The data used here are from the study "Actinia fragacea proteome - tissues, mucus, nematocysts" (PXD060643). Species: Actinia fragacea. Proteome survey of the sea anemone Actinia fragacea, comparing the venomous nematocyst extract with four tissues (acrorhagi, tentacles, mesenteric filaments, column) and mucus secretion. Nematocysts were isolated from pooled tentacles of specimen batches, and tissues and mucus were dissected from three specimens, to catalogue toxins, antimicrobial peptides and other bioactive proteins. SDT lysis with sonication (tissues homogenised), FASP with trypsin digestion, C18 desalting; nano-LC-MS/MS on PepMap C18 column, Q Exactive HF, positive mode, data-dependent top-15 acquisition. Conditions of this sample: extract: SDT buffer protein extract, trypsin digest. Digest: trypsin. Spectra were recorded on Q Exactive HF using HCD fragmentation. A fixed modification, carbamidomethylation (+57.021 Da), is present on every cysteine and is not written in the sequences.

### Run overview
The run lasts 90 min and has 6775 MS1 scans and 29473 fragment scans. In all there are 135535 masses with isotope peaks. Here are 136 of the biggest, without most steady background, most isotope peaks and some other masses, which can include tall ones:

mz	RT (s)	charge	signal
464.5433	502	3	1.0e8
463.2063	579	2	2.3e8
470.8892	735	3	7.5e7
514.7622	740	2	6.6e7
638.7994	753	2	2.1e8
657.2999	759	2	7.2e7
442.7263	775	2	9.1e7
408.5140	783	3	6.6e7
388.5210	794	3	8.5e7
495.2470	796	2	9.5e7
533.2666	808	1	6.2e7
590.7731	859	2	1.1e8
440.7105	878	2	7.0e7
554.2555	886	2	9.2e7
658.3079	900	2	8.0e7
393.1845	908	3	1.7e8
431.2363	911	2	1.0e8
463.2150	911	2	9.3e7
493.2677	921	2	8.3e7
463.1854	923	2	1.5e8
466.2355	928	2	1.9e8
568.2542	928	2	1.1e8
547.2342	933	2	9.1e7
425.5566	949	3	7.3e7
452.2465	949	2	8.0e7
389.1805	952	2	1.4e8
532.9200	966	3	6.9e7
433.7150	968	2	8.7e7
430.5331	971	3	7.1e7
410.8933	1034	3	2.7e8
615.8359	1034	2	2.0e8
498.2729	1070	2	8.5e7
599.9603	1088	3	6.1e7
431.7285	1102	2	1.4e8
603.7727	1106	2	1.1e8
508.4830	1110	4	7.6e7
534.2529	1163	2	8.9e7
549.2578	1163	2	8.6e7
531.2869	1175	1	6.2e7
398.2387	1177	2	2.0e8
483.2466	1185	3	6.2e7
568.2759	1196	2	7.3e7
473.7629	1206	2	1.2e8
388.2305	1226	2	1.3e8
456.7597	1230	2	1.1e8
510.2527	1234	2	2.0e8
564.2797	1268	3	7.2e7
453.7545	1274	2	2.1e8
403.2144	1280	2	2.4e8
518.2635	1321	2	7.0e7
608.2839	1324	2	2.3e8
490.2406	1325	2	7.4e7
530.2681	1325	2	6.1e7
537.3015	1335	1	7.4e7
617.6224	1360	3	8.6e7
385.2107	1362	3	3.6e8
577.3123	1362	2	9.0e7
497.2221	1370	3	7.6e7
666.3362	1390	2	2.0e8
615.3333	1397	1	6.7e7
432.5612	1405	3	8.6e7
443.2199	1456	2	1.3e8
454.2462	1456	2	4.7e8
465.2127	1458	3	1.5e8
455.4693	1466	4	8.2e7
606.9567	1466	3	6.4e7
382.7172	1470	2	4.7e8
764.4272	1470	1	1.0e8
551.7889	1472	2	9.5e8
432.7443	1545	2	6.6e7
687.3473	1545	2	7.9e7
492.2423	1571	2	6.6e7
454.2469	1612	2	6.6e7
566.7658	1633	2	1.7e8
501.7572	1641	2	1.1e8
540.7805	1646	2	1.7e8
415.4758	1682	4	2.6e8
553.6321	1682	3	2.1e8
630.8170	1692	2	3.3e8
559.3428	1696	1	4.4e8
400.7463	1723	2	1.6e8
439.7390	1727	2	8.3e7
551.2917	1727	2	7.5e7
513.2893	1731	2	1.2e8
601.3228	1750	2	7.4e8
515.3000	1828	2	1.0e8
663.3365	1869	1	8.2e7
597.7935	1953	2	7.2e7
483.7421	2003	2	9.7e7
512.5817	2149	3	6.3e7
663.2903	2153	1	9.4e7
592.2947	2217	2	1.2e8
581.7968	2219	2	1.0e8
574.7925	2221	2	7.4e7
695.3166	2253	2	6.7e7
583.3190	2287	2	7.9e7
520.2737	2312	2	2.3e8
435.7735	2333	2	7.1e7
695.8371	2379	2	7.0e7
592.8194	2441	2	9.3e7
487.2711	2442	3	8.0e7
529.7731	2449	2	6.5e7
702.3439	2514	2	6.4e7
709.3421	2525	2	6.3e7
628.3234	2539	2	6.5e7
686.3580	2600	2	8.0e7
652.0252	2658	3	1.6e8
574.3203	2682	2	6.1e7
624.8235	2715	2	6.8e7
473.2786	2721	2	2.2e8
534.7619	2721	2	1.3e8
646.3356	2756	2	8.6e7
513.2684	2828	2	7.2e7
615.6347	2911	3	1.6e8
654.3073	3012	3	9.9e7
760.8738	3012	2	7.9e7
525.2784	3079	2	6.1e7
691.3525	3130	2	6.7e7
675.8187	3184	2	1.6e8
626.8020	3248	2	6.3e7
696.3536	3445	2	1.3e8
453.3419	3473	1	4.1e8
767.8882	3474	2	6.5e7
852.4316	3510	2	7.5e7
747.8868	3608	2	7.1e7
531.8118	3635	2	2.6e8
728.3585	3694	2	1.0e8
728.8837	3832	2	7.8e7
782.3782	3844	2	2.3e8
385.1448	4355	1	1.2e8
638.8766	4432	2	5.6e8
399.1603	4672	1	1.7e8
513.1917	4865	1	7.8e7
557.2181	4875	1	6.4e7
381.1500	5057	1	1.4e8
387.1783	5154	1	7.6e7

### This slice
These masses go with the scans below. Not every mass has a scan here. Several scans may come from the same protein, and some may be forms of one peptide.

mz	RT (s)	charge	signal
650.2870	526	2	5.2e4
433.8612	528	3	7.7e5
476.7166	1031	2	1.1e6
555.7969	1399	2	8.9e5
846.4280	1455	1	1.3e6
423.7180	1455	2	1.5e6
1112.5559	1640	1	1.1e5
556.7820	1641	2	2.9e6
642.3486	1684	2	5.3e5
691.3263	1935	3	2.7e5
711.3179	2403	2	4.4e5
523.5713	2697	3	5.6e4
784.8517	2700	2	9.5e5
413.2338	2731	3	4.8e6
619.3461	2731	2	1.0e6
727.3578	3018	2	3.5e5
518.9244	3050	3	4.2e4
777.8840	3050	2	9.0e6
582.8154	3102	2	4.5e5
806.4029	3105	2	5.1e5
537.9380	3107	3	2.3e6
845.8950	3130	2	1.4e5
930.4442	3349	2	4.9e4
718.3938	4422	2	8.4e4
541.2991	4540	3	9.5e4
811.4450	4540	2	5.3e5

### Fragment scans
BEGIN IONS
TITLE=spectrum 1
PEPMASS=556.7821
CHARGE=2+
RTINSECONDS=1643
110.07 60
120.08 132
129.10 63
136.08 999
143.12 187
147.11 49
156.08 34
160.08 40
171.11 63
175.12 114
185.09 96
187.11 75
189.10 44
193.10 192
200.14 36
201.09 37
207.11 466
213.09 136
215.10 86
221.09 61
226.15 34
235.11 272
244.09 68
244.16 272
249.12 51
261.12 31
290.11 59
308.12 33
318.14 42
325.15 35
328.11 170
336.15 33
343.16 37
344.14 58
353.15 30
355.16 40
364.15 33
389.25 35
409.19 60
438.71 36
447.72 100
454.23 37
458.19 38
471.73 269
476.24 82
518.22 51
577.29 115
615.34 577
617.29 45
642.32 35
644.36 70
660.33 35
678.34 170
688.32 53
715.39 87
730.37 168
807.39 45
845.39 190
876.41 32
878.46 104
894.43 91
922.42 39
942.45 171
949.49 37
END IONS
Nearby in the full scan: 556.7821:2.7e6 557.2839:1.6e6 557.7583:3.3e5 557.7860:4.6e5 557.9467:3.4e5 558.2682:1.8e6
Hits:
  AVPDDPETLR (99%)
Annotated peaks:
143.12	a2+
171.11	b2+
175.12	y1+
328.11	int. PDD
389.25	y3+
471.73	y8++
615.34	y5+
730.37	y6+
845.39	y7+
942.45	y8+

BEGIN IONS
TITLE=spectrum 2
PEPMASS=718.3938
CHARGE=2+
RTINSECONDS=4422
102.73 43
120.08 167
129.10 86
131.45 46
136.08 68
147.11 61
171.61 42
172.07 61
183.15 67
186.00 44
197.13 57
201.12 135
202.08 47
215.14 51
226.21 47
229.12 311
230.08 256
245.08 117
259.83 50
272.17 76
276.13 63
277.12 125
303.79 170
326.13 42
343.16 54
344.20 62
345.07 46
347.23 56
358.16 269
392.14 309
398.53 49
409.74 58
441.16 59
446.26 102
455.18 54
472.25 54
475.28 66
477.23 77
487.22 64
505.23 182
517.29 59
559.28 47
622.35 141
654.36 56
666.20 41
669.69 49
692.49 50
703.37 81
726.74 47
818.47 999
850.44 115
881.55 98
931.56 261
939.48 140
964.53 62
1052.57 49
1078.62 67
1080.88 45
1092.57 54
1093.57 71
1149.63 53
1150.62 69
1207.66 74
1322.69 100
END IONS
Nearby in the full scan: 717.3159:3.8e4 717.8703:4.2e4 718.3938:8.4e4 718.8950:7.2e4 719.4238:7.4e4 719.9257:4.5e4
Hits:
  IDEFLPVFQSLK (99%)
Annotated peaks:
120.08	imm F
129.10	y1-H2O+
147.11	y1+
197.13	int. PV
201.12	a2+
229.12	b2+
245.08	int. DE
276.13	int. FQ
277.12	int. EF
344.20	int. PVF
347.23	y3+
358.16	b3+
392.14	int. DEF
409.74	y7++
472.25	int. PVFQ
475.28	y4+
477.23	a4+
487.22	b4-H2O+
505.23	b4+
559.28	int. PVFQS
622.35	y5+
818.47	y7+
931.56	y8+
1078.62	y9+
1207.66	y10+
1322.69	y11+

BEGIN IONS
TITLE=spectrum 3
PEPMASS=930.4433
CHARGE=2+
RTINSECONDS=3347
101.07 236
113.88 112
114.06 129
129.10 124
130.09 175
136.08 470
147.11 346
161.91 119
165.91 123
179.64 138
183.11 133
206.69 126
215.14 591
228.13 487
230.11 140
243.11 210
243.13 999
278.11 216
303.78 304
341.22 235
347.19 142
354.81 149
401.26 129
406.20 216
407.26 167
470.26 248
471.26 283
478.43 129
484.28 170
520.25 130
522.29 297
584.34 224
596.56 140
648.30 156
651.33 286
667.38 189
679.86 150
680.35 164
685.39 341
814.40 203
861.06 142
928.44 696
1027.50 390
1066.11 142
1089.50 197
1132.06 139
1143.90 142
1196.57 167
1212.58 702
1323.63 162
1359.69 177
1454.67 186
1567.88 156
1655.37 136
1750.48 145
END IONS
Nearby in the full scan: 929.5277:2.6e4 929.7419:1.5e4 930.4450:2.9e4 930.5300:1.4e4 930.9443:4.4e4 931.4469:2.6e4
Hits:
  IEYNQGQVNYEDFIK (99%)
Annotated peaks:
101.07	imm Q
129.10	y1-H2O+
130.09	y1-NH3+
136.08	imm Y
147.11	y1+
215.14	a2+
228.13	int. QV
243.11	int. NQ
243.13	b2+
278.11	int. YN
406.20	b3+
407.26	y3+
522.29	y4+
648.30	b5+
651.33	y5+
814.40	y6+
928.44	y7+
1027.50	y8+
1212.58	y10+
1323.63	y11-NH3+

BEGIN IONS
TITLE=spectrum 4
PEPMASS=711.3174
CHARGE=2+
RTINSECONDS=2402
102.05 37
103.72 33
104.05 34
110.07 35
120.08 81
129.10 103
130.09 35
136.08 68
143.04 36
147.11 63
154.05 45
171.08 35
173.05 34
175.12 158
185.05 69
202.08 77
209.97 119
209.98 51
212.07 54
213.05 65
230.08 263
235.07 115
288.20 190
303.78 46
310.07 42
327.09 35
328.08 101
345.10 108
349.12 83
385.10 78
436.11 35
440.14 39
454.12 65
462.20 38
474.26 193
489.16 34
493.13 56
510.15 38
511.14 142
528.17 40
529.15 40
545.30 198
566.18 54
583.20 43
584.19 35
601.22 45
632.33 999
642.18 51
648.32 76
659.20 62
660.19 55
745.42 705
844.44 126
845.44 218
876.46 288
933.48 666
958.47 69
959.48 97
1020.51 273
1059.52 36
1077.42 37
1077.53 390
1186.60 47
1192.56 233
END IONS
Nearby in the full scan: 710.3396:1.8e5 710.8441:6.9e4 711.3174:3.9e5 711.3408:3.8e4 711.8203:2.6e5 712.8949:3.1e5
Hits:
  DNDGSGMISAGELR (99%)
Annotated peaks:
102.05	imm E
104.05	imm M
173.05	int. DG
175.12	y1+
202.08	a2+
212.07	b2-H2O+
213.05	b2-NH3+
230.08	b2+
288.20	y2+
327.09	b3-H2O+
328.08	b3-NH3+
345.10	b3+
385.10	b4-NH3+
474.26	y4+
489.16	b5+
528.17	b6-H2O+
529.15	b6-NH3+
545.30	y5+
632.33	y6+
659.20	b7-H2O+
660.19	b7-NH3+
745.42	y7+
876.46	y8+
933.48	y9+
1020.51	y10+
1059.52	y11-H2O+
1077.53	y11+
1192.56	y12+

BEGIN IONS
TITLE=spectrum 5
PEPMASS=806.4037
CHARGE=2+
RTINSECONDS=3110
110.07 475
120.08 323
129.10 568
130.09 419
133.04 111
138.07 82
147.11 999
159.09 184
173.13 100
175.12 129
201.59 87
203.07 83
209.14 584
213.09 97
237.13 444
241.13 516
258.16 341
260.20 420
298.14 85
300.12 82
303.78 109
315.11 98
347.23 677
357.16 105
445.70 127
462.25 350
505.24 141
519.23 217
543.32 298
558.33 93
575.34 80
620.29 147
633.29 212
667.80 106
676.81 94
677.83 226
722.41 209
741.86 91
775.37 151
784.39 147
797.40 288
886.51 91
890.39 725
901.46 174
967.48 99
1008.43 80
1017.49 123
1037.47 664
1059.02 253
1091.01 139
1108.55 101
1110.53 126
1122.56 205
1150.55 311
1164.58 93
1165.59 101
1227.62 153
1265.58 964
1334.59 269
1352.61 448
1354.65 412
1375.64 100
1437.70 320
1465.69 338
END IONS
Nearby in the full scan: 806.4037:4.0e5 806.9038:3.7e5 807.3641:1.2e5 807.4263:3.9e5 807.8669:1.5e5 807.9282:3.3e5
Hits:
  TRPFGSEDFIDSLK (99%)
Annotated peaks:
120.08	imm F
129.10	y1-H2O+
130.09	y1-NH3+
147.11	y1+
203.07	int. DS
241.13	b2-NH3+
258.16	b2+
260.20	y2+
347.23	y3+
445.70	b8++
462.25	y4+
519.23	b9++
575.34	y5+
620.29	y11-H2O++
633.29	b11++
667.80	b12-H2O++
676.81	b12++
677.83	y12++
722.41	y6+
775.37	b7+
797.40	parent-H2O++
890.39	b8+
1037.47	b9+
1110.53	y10+
1122.56	a10+
1150.55	b10+
1265.58	b11+
1334.59	b12-H2O+
1352.61	b12+
1354.65	y12+
1437.70	a13+
1465.69	b13+

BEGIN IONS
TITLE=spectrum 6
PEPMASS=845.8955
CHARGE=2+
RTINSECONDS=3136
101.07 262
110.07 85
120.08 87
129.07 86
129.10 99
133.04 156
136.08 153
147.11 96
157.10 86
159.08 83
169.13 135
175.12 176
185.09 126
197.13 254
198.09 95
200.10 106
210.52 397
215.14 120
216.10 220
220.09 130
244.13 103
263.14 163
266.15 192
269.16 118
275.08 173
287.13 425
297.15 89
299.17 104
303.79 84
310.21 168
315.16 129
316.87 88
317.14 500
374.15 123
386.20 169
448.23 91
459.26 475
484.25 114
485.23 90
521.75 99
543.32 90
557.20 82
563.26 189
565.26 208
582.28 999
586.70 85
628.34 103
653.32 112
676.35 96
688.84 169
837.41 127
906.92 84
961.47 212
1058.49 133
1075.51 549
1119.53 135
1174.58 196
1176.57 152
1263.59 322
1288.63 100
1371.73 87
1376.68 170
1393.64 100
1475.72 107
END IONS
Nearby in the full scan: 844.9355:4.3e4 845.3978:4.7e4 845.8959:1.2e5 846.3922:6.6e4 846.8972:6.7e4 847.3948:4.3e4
Hits: no confident match

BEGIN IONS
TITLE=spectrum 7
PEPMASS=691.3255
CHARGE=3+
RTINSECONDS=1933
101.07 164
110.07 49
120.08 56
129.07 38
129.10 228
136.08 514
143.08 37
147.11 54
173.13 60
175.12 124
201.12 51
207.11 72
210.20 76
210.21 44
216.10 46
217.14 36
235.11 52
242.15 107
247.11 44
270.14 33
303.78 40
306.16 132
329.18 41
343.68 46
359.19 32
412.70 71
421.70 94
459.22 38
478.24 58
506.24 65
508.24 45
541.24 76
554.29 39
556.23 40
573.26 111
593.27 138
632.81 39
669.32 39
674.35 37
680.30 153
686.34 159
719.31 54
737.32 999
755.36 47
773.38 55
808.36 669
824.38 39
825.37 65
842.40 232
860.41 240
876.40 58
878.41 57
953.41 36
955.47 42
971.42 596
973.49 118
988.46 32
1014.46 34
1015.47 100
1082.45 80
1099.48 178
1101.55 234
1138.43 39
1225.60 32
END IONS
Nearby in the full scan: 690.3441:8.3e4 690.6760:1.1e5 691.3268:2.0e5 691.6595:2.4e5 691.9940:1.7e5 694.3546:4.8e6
Hits: not identified

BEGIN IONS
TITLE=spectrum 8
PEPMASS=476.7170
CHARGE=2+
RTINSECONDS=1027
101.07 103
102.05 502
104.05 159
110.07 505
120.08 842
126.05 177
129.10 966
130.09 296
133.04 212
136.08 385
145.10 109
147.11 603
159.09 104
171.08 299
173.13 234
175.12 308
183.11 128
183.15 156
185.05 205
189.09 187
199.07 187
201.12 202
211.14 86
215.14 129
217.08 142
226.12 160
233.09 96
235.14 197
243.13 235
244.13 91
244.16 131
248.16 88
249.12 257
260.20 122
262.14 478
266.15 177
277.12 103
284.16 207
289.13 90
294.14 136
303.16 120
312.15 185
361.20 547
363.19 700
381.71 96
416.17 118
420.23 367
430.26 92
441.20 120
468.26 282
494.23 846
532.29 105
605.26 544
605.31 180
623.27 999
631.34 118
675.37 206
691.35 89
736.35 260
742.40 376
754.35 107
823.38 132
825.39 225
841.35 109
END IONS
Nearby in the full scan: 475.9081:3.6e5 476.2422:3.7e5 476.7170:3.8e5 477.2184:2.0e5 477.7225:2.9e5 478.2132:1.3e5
Hits:
  ESIEMTDK (99%)
Annotated peaks:
102.05	a1+
104.05	imm M
129.10	y1-H2O+
130.09	y1-NH3+
147.11	y1+
189.09	a2+
199.07	b2-H2O+
217.08	b2+
244.13	y2-H2O+
262.14	y2+
312.15	b3-H2O+
363.19	y3+
441.20	b4-H2O+
494.23	y4+
605.26	y5-H2O+
623.27	y5+
736.35	y6+
823.38	y7+

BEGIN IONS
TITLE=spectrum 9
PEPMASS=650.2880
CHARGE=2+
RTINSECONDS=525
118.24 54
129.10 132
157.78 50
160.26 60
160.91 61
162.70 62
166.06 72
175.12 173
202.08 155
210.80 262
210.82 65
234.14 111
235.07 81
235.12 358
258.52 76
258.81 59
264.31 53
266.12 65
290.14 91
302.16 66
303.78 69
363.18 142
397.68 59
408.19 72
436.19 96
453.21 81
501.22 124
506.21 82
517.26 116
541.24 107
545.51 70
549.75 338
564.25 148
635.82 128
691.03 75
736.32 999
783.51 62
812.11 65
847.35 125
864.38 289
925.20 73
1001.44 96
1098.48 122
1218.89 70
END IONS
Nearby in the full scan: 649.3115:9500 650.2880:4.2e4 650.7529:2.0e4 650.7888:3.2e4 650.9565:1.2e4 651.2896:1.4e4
Hits:
  SNPHQPGYEDR (99%)
Annotated peaks:
175.12	y1+
202.08	b2+
235.12	int. PH
266.12	int. HQ
290.14	y2+
363.18	int. PHQ
408.19	a4+
436.19	b4+
501.22	y8++
541.24	y9-NH3++
549.75	y9++
564.25	b5+
736.32	y6+
847.35	y7-NH3+
864.38	y7+
1001.44	y8+
1098.48	y9+

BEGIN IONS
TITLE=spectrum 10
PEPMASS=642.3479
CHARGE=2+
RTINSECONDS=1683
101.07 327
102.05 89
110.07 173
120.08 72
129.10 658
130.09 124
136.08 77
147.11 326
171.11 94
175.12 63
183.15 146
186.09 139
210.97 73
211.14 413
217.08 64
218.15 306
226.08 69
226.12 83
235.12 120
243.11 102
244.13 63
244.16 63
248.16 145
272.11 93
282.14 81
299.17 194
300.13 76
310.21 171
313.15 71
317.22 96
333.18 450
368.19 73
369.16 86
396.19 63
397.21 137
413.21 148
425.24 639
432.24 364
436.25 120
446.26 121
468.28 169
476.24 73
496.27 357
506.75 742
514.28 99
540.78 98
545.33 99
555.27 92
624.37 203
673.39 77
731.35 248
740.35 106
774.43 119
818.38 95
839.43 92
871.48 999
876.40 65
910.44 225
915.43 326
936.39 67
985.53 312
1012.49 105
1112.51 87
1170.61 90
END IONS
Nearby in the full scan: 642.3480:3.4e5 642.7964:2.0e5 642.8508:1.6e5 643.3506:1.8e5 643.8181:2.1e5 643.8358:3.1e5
Hits:
  LGQNPTNIEVAK (99%)
Annotated peaks:
101.07	imm Q
102.05	imm E
129.10	y1-H2O+
130.09	y1-NH3+
147.11	y1+
171.11	b2+
218.15	y2+
282.14	b3-NH3+
299.17	b3+
300.13	int. GQN
313.15	int. NPT
317.22	y3+
396.19	b4-NH3+
413.21	b4+
436.25	y8++
446.26	y4+
555.27	int. PTNIE
673.39	y6+
774.43	y7+
871.48	y8+
985.53	y9+
1170.61	y11+

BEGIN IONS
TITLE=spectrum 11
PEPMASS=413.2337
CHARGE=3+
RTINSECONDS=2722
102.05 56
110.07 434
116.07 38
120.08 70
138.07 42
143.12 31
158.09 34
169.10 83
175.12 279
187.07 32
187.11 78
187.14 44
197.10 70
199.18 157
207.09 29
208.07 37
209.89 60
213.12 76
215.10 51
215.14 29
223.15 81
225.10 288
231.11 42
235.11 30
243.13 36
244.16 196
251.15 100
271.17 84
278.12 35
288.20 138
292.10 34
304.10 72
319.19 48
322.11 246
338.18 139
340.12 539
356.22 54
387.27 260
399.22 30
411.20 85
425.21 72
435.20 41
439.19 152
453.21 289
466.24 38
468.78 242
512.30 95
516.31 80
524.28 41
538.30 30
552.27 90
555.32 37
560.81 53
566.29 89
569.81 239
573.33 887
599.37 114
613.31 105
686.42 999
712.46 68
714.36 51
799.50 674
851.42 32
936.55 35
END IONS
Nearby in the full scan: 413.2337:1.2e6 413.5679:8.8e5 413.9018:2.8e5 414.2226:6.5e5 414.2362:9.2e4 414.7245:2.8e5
Hits:
  VDSHLLGEVLR (99%)
Annotated peaks:
102.05	imm E
110.07	imm H
158.09	y1-NH3+
175.12	y1+
187.07	int. GE
187.11	a2+
197.10	int. SH-CO
207.09	int. SH-H2O
215.10	b2+
223.15	int. HL-CO
225.10	int. SH
251.15	int. HL
271.17	y2-NH3+
288.20	y2+
322.11	int. DSH-H2O
338.18	int. SHL
340.12	int. DSH
387.27	y3+
399.22	int. LGEV
411.20	a4+
439.19	b4+
453.21	int. DSHL
468.78	y8++
512.30	y9++
516.31	y4+
524.28	a5+
552.27	b5+
555.32	y5-H2O+
560.81	y10-H2O++
569.81	y10++
573.33	y5+
686.42	y6+
799.50	y7+
851.42	b8+
936.55	y8+

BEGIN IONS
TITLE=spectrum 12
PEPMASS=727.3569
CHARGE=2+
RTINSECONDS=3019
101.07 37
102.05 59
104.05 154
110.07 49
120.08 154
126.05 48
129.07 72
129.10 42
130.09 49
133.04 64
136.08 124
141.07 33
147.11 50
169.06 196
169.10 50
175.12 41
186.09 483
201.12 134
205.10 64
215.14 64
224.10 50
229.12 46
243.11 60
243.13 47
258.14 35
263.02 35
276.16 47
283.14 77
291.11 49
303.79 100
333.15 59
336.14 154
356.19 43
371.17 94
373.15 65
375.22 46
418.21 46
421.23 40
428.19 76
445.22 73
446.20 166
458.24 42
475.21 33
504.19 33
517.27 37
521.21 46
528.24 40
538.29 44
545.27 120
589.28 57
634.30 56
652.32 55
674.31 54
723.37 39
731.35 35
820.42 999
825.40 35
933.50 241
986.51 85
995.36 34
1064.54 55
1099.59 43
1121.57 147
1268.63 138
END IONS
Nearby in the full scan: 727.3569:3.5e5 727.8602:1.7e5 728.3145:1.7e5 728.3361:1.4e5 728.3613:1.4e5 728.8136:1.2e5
Hits:
  GQFGMIPANYVEK (99%)
Annotated peaks:
101.07	imm Q
102.05	imm E
104.05	imm M
120.08	imm F
129.10	y1-H2O+
130.09	y1-NH3+
136.08	imm Y
147.11	y1+
169.06	b2-NH3+
169.10	int. PA
186.09	b2+
201.12	int. VE-CO
205.10	int. FG
229.12	int. VE
258.14	y2-H2O+
276.16	y2+
283.14	int. PAN
333.15	b3+
336.14	int. FGM
373.15	b4-NH3+
375.22	y3+
446.20	int. PANY
504.19	b5-NH3+
521.21	b5+
538.29	y4+
545.27	int. PANYV
634.30	b6+
652.32	y5+
674.31	int. PANYVE
723.37	y6+
731.35	b7+
820.42	y7+
933.50	y8+
1064.54	y9+
1121.57	y10+
1268.63	y11+

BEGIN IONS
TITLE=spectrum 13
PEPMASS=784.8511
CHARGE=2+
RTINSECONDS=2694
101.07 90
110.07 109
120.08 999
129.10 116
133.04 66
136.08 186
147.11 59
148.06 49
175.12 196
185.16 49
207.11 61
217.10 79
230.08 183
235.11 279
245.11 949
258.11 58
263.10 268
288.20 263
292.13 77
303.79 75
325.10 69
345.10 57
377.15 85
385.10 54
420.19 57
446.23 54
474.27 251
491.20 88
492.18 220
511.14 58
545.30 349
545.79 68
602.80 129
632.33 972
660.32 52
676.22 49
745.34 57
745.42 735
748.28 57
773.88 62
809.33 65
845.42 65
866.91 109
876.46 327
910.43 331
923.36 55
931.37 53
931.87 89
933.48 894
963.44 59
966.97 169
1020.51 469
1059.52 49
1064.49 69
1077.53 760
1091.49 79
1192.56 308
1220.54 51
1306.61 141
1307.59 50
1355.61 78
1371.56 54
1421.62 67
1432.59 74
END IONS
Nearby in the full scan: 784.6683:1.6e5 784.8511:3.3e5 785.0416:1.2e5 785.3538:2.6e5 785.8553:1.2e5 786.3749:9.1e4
Relative to scan 4, the neutral mass is about 147.07 Da heavier. Recurring here: that scan's y5+, y6+, y7+, y8+, y9+, y10+, y11+ and y12+. Moved by the same mass: scan 4's b2+ to 377.15 (b3+ here).
Hits:
  FDNDGSGMISAGELR (99%)
Annotated peaks:
120.08	imm F
175.12	y1+
230.08	int. DN
235.11	a2+
258.11	int. AGE
263.10	b2+
288.20	y2+
345.10	int. DND
377.15	b3+
474.27	y4+
545.30	y5+
632.33	y6+
676.22	b7-NH3+
745.42	y7+
876.46	y8+
933.48	y9+
1020.51	y10+
1059.52	y11-H2O+
1077.53	y11+
1192.56	y12+
1306.61	y13+
1421.62	y14+

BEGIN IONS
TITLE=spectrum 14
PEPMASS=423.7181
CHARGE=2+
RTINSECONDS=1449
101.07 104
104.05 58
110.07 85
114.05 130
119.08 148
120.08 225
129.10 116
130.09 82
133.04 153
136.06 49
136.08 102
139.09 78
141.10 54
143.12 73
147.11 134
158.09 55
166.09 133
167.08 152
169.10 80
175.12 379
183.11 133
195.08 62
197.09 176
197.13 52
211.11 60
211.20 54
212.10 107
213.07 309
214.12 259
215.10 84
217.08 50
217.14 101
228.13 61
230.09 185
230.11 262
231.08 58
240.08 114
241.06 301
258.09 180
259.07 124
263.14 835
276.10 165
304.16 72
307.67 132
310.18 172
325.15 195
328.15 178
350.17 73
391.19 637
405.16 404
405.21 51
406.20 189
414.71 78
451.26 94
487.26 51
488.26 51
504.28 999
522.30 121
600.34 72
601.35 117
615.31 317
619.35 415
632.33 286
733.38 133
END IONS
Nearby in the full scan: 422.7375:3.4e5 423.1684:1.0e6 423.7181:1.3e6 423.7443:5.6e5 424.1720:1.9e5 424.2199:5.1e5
Hits:
  (ac)-ATQLSER (99%)
Annotated peaks:
101.07	imm Q
114.05	b1+
158.09	y1-NH3+
175.12	y1+
197.09	b2-H2O+
215.10	b2+
304.16	y2+
307.67	y5-H2O++
325.15	b3-H2O+
391.19	y3+
414.71	parent-H2O++
504.28	y4+
615.31	y5-NH3+
632.33	y5+
733.38	y6+

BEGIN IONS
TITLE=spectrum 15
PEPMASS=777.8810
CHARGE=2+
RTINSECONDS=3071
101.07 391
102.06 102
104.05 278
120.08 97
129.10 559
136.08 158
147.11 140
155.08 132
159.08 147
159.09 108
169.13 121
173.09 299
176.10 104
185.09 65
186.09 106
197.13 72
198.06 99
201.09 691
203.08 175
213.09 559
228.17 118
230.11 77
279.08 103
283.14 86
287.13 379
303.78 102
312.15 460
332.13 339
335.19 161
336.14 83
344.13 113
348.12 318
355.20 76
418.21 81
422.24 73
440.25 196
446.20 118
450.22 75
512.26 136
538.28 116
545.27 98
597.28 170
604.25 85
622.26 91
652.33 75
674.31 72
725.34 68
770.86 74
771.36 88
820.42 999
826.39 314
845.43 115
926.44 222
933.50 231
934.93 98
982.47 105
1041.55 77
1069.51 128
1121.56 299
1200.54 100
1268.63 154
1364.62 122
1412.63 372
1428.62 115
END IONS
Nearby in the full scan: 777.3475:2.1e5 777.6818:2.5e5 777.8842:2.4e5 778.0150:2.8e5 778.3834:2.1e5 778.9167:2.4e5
Relative to scan 12, the neutral mass is about 101.05 Da heavier. The peaks in common include that scan's y1+, y4+, y5+, y7+, y8+, y10+ and y11+. Moved by the same mass: that scan's b2+ to 287.13 (b3+ here), b5+ to 622.26 (b6+ here).
Hits:
  TGQFGMIPANYVEK (99%)
Annotated peaks:
101.07	imm Q
102.06	imm E
104.05	imm M
120.08	imm F
129.10	y1-H2O+
136.08	imm Y
147.11	y1+
159.08	b2+
283.14	int. PAN
287.13	b3+
336.14	int. FGM
446.20	int. PANY
538.28	y4+
545.27	int. PANYV
604.25	b6-H2O+
622.26	b6+
652.33	y5+
674.31	int. PANYVE
820.42	y7+
933.50	y8+
1121.56	y10+
1268.63	y11+

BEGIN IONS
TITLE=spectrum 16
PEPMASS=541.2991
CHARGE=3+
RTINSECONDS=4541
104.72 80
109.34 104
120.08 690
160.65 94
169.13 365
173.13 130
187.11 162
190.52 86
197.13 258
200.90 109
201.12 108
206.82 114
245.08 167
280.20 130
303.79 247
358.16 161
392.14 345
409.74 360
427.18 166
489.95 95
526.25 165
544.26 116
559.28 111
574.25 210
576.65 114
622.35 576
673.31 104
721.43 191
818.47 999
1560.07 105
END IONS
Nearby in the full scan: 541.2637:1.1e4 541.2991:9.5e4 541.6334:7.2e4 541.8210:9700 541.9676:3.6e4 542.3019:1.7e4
Compared with scan 2, the neutral mass is about 186.10 Da heavier. The peaks in common include that scan's y5+, y7+ and y7++. Shifted by that mass: that scan's b3+ to 544.26 (b5+ here).
Hits:
  VSIDEFLPVFQSLK (90%)
Annotated peaks:
120.08	imm F
169.13	int. PV-CO
173.13	int. SI-CO
187.11	b2+
197.13	int. PV
201.12	int. SI
245.08	int. DE
358.16	int. IDE
392.14	int. DEF
409.74	y7++
526.25	b5-H2O+
544.26	b5+
622.35	y5+
673.31	b6-H2O+
721.43	y6+
818.47	y7+

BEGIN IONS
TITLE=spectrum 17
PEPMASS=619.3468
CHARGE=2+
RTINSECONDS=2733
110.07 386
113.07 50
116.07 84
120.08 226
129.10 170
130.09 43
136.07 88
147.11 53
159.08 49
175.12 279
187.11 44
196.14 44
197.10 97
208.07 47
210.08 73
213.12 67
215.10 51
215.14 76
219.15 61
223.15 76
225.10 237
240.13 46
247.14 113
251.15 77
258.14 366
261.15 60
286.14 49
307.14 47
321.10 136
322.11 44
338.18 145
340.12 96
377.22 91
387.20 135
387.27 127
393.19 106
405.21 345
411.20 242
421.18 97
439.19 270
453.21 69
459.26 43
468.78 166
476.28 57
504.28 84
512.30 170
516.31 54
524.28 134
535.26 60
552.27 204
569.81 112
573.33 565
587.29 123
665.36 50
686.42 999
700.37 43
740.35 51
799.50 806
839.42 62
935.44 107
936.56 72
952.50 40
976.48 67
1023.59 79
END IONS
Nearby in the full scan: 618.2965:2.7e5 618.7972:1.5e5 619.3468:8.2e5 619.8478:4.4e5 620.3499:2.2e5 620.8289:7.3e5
The same neutral mass as scan 11, in a different charge state and at about the same time. Shared peaks include that scan's y4+, y5+, y6+, y7+, y8+, y8++, y9++ and y10++.
Hits:
  VDSHLLGEVLR (99%)
Annotated peaks:
110.07	imm H
175.12	y1+
187.11	a2+
197.10	int. SH-CO
215.10	b2+
223.15	int. HL-CO
225.10	int. SH
251.15	int. HL
286.14	int. GEV
322.11	int. DSH-H2O
338.18	int. SHL
340.12	int. DSH
387.27	y3+
411.20	a4+
421.18	b4-H2O+
439.19	b4+
453.21	int. DSHL
468.78	y8++
512.30	y9++
516.31	y4+
524.28	a5+
552.27	b5+
569.81	y10++
573.33	y5+
665.36	b6+
686.42	y6+
799.50	y7+
936.56	y8+
1023.59	y9+

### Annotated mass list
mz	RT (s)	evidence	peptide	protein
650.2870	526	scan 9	SNPHQPGYEDR	LIM and SH3 domain protein Lasp-like (A0A6P8IDY0)
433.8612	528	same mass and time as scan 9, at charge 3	SNPHQPGYEDR	LIM and SH3 domain protein Lasp-like (A0A6P8IDY0)
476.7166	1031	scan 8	ESIEMTDK	Lipoxygenase homology domain-containing protein 1-like (A0A6P8J4E4)
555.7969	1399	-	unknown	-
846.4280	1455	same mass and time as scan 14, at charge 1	(ac)-ATQLSER	Myosin-2 essential light chain-like (A0A6P8HLU3)
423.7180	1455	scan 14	(ac)-ATQLSER	Myosin-2 essential light chain-like (A0A6P8HLU3)
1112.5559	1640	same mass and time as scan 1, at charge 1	AVPDDPETLR	LIM and SH3 domain protein Lasp-like (A0A6P8IDY0)
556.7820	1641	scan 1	AVPDDPETLR	LIM and SH3 domain protein Lasp-like (A0A6P8IDY0)
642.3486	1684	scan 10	LGQNPTNIEVAK	Myosin-2 essential light chain-like (A0A6P8HLU3)
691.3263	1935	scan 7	unknown	-
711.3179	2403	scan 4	DNDGSGMISAGELR	Myosin-2 essential light chain-like (A0A6P8HLU3)
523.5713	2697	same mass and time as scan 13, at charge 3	FDNDGSGMISAGELR	Myosin-2 essential light chain-like (A0A6P8HLU3)
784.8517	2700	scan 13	FDNDGSGMISAGELR	Myosin-2 essential light chain-like (A0A6P8HLU3)
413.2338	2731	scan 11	VDSHLLGEVLR	Myosin-2 essential light chain-like (A0A6P8HLU3)
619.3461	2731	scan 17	VDSHLLGEVLR	Myosin-2 essential light chain-like (A0A6P8HLU3)
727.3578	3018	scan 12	GQFGMIPANYVEK	LIM and SH3 domain protein Lasp-like (A0A6P8IDY0)
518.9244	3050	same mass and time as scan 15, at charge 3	TGQFGMIPANYVEK	LIM and SH3 domain protein Lasp-like (A0A6P8IDY0)
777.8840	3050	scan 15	TGQFGMIPANYVEK	LIM and SH3 domain protein Lasp-like (A0A6P8IDY0)
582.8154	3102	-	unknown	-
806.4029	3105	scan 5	TRPFGSEDFIDSLK	Myosin-2 essential light chain-like (A0A6P8HLU3)
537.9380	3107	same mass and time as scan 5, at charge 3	TRPFGSEDFIDSLK	Myosin-2 essential light chain-like (A0A6P8HLU3)
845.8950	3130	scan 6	unknown	-
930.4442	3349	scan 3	IEYNQGQVNYEDFIK	Myosin-2 essential light chain-like (A0A6P8HLU3)
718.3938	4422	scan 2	IDEFLPVFQSLK	Myosin-2 essential light chain-like (A0A6P8HLU3)
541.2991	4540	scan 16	VSIDEFLPVFQSLK	Myosin-2 essential light chain-like (A0A6P8HLU3)
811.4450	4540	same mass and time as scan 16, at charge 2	VSIDEFLPVFQSLK	Myosin-2 essential light chain-like (A0A6P8HLU3)

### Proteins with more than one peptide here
- Scans 1, 9, 12 and 15: 4 peptides of LIM and SH3 domain protein Lasp-like (LOC116300074, A0A6P8IDY0, Actinia tenebrosa). These scans cover residues 99-108, 145-155 and 226-239 of its 240 residues.
- Scans 2, 3, 4, 5, 10, 11, 13, 14, 16 and 17: 9 peptides of Myosin-2 essential light chain-like (LOC116290646, A0A6P8HLU3, Actinia tenebrosa). These scans cover residues 2-8, 28-38, 40-51, 64-77, 80-93, 95-109 and 131-145 of its 150 residues.